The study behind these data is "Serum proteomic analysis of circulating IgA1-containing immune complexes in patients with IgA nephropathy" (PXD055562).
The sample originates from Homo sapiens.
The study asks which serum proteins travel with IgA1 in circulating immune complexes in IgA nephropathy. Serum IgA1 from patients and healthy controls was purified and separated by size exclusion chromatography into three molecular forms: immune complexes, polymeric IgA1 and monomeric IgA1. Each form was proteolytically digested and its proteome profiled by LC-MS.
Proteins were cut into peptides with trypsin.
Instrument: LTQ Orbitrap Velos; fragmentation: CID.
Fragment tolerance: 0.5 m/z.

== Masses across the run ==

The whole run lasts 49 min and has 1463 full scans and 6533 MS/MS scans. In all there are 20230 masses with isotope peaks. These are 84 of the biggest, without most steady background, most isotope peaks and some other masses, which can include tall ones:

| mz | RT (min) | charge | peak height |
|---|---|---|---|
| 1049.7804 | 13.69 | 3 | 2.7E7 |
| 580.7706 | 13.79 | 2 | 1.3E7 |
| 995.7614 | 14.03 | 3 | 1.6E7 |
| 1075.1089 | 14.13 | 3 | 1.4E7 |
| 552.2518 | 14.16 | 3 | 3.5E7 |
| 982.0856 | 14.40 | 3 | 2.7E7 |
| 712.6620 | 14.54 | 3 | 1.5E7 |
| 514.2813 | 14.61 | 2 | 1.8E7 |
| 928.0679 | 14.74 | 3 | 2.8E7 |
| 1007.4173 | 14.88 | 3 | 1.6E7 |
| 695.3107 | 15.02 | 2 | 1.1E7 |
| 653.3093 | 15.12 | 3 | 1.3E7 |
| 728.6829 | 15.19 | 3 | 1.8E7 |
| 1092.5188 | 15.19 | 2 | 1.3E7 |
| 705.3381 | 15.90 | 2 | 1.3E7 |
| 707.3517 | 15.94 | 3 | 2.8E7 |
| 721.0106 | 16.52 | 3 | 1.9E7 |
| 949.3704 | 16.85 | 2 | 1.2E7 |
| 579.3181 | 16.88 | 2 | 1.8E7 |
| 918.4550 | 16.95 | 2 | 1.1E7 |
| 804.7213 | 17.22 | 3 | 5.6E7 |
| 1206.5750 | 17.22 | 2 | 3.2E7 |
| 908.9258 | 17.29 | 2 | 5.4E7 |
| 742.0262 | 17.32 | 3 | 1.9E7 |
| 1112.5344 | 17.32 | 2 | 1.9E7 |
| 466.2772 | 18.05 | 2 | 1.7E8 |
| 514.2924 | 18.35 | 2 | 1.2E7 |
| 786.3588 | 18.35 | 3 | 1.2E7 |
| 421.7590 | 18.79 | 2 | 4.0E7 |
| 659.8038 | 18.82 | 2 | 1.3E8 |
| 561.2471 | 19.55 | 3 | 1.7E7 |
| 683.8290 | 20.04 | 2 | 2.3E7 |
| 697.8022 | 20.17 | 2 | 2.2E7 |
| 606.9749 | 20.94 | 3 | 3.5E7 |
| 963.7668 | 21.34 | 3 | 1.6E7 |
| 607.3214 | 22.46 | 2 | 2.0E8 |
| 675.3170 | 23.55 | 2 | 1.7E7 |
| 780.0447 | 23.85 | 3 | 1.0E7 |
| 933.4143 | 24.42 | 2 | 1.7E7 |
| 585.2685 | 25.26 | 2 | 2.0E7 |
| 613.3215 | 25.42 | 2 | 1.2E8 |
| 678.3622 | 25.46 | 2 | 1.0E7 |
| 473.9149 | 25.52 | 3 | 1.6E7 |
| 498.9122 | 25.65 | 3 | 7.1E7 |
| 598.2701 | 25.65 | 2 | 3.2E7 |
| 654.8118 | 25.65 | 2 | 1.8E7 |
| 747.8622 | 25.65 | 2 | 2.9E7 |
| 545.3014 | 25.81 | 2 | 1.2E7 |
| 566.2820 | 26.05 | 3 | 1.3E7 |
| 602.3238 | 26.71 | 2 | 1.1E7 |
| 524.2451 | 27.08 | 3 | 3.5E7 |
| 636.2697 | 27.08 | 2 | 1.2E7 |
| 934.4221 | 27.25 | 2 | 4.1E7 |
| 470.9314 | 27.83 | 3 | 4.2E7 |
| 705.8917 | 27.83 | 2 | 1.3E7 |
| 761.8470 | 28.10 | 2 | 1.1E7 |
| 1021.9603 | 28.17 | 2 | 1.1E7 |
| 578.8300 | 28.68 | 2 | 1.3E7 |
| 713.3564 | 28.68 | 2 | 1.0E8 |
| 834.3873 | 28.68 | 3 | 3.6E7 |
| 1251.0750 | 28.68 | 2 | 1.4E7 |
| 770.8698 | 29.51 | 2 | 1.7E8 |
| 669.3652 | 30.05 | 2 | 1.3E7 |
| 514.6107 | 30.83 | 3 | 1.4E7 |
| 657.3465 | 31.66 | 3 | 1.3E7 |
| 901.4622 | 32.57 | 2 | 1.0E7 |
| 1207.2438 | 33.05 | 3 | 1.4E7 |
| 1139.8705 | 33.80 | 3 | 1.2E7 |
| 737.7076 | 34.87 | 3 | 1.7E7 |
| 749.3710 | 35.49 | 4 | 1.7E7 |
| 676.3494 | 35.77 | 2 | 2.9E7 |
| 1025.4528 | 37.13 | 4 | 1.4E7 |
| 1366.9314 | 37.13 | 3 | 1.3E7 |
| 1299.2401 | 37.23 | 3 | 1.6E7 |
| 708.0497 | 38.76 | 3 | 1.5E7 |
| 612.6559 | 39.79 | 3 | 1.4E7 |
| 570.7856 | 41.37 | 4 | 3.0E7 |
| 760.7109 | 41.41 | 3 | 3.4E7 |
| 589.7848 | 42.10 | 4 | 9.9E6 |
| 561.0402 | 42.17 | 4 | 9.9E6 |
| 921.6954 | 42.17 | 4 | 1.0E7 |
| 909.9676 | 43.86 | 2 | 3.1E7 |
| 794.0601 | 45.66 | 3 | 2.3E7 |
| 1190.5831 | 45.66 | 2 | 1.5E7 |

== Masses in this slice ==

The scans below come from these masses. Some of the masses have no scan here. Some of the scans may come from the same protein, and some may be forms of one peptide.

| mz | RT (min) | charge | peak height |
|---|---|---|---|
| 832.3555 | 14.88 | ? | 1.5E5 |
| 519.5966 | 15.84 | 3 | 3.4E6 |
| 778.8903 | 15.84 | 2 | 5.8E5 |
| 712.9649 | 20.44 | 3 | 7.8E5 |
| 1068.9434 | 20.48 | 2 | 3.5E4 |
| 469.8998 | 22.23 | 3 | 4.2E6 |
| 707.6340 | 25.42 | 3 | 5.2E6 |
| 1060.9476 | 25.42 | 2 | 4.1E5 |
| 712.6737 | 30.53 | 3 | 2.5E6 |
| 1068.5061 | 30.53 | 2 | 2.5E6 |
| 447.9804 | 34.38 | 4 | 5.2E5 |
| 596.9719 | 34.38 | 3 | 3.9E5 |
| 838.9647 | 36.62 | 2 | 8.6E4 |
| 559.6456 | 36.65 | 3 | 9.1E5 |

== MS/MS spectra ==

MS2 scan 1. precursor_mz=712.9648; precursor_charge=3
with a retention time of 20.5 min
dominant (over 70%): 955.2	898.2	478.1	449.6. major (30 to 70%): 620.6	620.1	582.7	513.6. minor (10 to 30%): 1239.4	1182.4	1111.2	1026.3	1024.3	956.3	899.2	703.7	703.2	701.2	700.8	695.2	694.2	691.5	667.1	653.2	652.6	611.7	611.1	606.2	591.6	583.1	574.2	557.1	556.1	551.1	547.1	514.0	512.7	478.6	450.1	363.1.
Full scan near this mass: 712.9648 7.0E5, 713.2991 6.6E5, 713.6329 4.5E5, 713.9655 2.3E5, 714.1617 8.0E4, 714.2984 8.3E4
Plausible peptides:
  KEDSCQLGYSAGPCM[Oxidation]GMTSR: 0.85
Annotated peaks:
- 478.1: y9 2+
- 955.2: y9
- 449.6: y8 2+
- 898.2: y8
- 620.1: b12 2+
- 582.7: b11-H2O 2+
- 513.6: y10 2+
- 1182.4: b11
- 956.3: y9 isotope
- 611.1: b12-H2O 2+
- 557.1: y11 2+
- 591.6: b11 2+
- 899.2: y8 isotope
- 1239.4: b12
- 1026.3: y10
- 1024.3: b9
- 1111.2: b10
- 547.1: b10-H2O 2+
- 556.1: b10 2+
- 551.1: y5
- 512.7: b9 2+
- 667.1: y13 2+
- 363.1: y3

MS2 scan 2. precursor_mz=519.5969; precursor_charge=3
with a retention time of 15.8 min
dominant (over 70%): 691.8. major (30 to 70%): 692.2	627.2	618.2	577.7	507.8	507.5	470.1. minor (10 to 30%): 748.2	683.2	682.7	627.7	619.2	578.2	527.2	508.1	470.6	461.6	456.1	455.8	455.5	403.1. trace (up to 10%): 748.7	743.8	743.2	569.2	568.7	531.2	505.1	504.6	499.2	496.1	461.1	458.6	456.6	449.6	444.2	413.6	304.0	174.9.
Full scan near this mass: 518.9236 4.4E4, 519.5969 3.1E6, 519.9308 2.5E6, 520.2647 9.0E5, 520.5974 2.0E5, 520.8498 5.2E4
Plausible peptides:
  ACEVTHQGLSSPVTK: 0.99
Annotated peaks:
- 691.8: y13 2+
- 618.2: y6
- 470.1: b9 2+
- 577.7: y11 2+
- 627.2: y12 2+
- 619.2: y6 isotope
- 403.1: b4
- 527.2: y10 2+
- 461.1: b9-H2O 2+
- 531.2: y5
- 504.6: b10-H2O 2+
- 174.9: b2
- 304.0: b3
- 743.2: y14 2+
- 449.6: y9-H2O 2+
- 413.6: b8 2+
- 458.6: y9 2+
- 444.2: y4
- 496.1: y14 3+
- 568.7: y11-H2O 2+

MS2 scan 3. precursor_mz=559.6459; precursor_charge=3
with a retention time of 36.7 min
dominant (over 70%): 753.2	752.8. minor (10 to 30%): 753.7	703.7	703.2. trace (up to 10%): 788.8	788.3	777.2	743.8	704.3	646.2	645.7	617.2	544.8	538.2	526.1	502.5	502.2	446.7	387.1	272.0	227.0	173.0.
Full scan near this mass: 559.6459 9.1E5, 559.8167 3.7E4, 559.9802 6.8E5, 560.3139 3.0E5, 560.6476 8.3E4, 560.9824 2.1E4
Plausible peptides:
  TAVDGELVVLYDVKR: 0.90
Annotated peaks:
- 752.8: y13 2+
- 703.2: y12 2+
- 645.7: y11 2+
- 173.0: b2
- 502.5: y13 3+
- 788.3: y14 2+
- 272.0: b3

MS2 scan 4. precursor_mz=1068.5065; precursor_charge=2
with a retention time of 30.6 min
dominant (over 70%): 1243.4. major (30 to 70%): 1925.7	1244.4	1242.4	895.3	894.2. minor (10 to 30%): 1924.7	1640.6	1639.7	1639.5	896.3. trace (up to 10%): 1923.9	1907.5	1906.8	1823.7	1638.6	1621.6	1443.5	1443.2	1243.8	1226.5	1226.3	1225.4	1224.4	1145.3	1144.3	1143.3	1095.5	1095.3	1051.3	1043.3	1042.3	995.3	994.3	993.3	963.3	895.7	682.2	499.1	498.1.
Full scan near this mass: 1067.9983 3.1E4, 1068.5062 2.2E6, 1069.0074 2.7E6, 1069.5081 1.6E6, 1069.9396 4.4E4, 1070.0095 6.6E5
Plausible peptides:
  HYTNPSQDVTVPCPVPSTPP: 0.90
Annotated peaks:
- 1242.4: b11
- 894.2: y9
- 499.1: b4-NH3
- 1225.4: b11-NH3
- 993.3: y10
- 1638.6: b15
- 1143.3: b10
- 1224.4: b11-H2O
- 1042.3: b9
- 1906.8: b18-NH3
- 682.2: b6-H2O
- 1226.3: b11-NH3 isotope
- 1621.6: b15-NH3
- 1923.9: b18

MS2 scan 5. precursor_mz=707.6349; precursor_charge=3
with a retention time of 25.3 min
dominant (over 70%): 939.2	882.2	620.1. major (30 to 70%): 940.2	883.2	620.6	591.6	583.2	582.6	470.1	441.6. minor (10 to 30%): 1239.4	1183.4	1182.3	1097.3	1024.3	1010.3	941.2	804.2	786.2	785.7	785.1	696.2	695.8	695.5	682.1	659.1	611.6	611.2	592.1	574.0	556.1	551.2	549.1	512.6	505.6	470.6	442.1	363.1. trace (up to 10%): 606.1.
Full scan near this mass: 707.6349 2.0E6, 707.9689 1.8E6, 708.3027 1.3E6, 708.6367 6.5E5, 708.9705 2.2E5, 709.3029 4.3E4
Compared with scan 1, this peptide measures about 15.99 Da lighter. The peaks in common include scan 1's b9 2+, b10 2+, b11, b11 2+, b12, b12 2+, y3 and y5. Moved by the same mass, divided by the ion's charge: scan 1's y8 to 882.2, y8 2+ to 441.6, y9 to 939.2, y9 2+ to 470.1, y10 to 1010.3.
Plausible peptides:
  KEDSCQLGYSAGPCMGMTSR: 0.90
Annotated peaks:
- 882.2: y8
- 939.2: y9
- 620.1: b12 2+
- 441.6: y8 2+
- 582.6: b11-H2O 2+
- 470.1: y9 2+
- 940.2: y9 isotope
- 883.2: y8 isotope
- 591.6: b11 2+
- 551.2: y5
- 611.2: b12-H2O 2+
- 442.1: b4-H2O
- 549.1: y11 2+
- 1239.4: b12
- 1010.3: y10
- 505.6: y10 2+
- 785.7: b15 2+
- 556.1: b10 2+
- 1182.3: b11
- 682.1: y6
- 659.1: y13 2+
- 512.6: b9 2+
- 1183.4: b11 isotope
- 363.1: y3
- 1097.3: y11
- 804.2: b7
- 785.1: y7
- 1024.3: b9

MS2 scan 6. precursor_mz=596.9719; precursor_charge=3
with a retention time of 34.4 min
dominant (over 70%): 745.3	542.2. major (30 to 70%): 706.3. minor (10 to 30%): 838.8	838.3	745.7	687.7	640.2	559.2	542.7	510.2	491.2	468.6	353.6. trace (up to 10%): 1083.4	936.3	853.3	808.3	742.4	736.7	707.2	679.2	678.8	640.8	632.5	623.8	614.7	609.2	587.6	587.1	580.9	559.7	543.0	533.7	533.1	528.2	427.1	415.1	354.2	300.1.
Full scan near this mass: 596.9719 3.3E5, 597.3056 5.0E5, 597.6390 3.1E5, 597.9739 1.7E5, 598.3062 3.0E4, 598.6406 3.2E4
Plausible peptides:
  LWDQQHKFPVFMGR: 0.99
Annotated peaks:
- 542.2: b8 2+
- 745.3: y12 2+
- 706.3: y6
- 640.2: b10 2+
- 353.6: y6 2+
- 838.3: y13 2+
- 510.2: y4
- 687.7: y11 2+
- 468.6: b7 2+
- 491.2: y8 2+
- 300.1: b2
- 427.1: y7 2+
- 853.3: y7
- 1083.4: b8
- 533.1: b8-H2O 2+ or b13-H2O 3+
- 559.7: y9 2+
- 808.3: b6
- 609.2: y5
- 707.2: y6 isotope
- 936.3: b7
- 415.1: b3
- 614.7: y10-H2O 2+
- 678.8: y11-H2O 2+
- 623.8: y10 2+

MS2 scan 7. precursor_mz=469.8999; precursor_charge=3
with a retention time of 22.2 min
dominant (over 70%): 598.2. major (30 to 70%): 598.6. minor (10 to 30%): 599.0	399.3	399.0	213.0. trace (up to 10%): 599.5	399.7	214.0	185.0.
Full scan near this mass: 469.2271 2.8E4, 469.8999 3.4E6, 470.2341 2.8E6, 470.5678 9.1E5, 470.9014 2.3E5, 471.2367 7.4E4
Plausible peptides:
  VLPGCAEPWNHGK: 0.45
Annotated peaks:
- 598.2: y11 2+
- 213.0: b2
- 399.3: y11 3+
- 185.0: a2

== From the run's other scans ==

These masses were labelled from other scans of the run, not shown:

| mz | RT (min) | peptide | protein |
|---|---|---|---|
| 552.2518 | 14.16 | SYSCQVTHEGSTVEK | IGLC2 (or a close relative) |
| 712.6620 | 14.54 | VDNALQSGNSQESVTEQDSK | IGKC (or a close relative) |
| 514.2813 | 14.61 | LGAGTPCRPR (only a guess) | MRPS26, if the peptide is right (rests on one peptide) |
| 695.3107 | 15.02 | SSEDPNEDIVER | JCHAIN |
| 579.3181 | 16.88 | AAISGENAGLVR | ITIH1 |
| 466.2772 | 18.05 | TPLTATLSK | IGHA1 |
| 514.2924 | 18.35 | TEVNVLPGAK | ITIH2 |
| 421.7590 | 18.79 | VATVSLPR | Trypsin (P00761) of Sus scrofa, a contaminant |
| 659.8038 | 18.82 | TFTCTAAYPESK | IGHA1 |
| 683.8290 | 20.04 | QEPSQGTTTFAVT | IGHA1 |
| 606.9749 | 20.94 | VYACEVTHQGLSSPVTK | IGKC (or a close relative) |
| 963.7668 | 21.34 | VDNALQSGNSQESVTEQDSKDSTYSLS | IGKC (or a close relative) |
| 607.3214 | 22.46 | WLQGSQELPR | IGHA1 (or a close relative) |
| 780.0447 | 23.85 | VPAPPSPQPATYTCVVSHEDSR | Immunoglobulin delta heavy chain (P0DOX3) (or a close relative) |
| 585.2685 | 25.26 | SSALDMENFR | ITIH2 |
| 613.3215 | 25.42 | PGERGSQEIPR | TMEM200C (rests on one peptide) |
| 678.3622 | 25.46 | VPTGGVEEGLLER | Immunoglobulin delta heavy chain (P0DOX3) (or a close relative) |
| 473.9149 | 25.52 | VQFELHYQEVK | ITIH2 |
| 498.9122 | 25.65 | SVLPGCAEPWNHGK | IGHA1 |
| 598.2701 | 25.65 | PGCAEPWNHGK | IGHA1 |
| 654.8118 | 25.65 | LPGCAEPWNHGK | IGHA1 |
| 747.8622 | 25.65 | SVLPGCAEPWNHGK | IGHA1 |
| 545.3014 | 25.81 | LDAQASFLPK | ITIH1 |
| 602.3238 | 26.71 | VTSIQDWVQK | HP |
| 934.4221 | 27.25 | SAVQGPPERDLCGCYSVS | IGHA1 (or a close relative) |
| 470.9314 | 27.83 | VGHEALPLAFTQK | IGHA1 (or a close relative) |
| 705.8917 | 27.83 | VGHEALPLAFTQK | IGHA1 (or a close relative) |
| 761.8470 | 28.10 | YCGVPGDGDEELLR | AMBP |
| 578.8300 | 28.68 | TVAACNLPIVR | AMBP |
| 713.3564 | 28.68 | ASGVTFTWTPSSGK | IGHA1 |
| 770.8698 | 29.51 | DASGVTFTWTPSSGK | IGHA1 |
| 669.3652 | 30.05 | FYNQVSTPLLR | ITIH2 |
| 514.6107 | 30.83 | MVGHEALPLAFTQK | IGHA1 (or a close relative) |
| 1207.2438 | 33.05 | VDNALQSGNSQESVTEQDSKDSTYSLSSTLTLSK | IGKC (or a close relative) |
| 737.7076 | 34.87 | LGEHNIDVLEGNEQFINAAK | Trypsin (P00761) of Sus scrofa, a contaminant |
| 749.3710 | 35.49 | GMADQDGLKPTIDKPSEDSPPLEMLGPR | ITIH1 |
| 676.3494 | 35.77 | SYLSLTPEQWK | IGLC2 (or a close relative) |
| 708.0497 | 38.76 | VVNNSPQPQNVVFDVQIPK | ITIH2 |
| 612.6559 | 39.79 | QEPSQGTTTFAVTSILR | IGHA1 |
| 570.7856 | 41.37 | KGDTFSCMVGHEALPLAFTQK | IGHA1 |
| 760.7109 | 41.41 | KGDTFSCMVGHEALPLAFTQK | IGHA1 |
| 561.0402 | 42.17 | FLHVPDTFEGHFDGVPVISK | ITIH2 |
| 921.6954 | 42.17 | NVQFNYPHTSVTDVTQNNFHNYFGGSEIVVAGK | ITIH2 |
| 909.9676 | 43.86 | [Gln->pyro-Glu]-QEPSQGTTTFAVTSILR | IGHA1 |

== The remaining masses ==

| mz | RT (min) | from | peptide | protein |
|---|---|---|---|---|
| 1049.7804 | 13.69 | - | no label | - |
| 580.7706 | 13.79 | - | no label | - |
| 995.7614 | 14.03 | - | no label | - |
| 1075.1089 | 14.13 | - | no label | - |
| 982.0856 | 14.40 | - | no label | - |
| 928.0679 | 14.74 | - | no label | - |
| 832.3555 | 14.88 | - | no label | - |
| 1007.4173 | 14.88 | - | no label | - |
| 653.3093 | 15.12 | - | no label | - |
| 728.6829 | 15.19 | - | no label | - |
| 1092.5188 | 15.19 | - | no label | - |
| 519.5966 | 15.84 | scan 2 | ACEVTHQGLSSPVTK | IGKC (or a close relative) |
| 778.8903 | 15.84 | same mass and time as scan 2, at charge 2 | ACEVTHQGLSSPVTK | IGKC (or a close relative) |
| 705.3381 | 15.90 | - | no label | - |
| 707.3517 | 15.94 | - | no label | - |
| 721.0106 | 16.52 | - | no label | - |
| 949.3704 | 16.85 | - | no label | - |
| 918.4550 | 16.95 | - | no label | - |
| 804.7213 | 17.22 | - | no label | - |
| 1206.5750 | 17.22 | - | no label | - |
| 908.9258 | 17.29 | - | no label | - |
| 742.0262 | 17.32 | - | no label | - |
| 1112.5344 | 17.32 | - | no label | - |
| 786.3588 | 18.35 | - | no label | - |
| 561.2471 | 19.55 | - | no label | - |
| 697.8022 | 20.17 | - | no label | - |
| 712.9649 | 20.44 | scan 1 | KEDSCQLGYSAGPCM[Oxidation]GMTSR | AMBP |
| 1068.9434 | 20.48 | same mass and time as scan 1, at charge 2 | KEDSCQLGYSAGPCM[Oxidation]GMTSR | AMBP |
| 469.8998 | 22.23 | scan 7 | VLPGCAEPWNHGK (only a guess) | IGHA1, if the peptide is right |
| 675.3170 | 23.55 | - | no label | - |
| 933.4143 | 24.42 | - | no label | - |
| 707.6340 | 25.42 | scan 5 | KEDSCQLGYSAGPCMGMTSR | AMBP |
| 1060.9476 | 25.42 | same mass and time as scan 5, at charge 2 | KEDSCQLGYSAGPCMGMTSR | AMBP |
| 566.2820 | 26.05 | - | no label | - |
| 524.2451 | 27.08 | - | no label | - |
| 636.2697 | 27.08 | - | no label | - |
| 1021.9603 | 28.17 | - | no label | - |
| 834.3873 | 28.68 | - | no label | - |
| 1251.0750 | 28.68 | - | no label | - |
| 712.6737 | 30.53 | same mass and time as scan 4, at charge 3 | HYTNPSQDVTVPCPVPSTPP | IGHA1 |
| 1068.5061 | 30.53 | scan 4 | HYTNPSQDVTVPCPVPSTPP | IGHA1 |
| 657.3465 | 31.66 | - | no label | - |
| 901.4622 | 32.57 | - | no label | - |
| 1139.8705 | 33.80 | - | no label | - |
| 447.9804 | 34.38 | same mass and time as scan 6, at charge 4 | LWDQQHKFPVFMGR | SERPING1 |
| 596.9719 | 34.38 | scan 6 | LWDQQHKFPVFMGR | SERPING1 |
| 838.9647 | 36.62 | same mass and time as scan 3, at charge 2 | TAVDGELVVLYDVKR | ITIH2 |
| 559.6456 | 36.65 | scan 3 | TAVDGELVVLYDVKR | ITIH2 |
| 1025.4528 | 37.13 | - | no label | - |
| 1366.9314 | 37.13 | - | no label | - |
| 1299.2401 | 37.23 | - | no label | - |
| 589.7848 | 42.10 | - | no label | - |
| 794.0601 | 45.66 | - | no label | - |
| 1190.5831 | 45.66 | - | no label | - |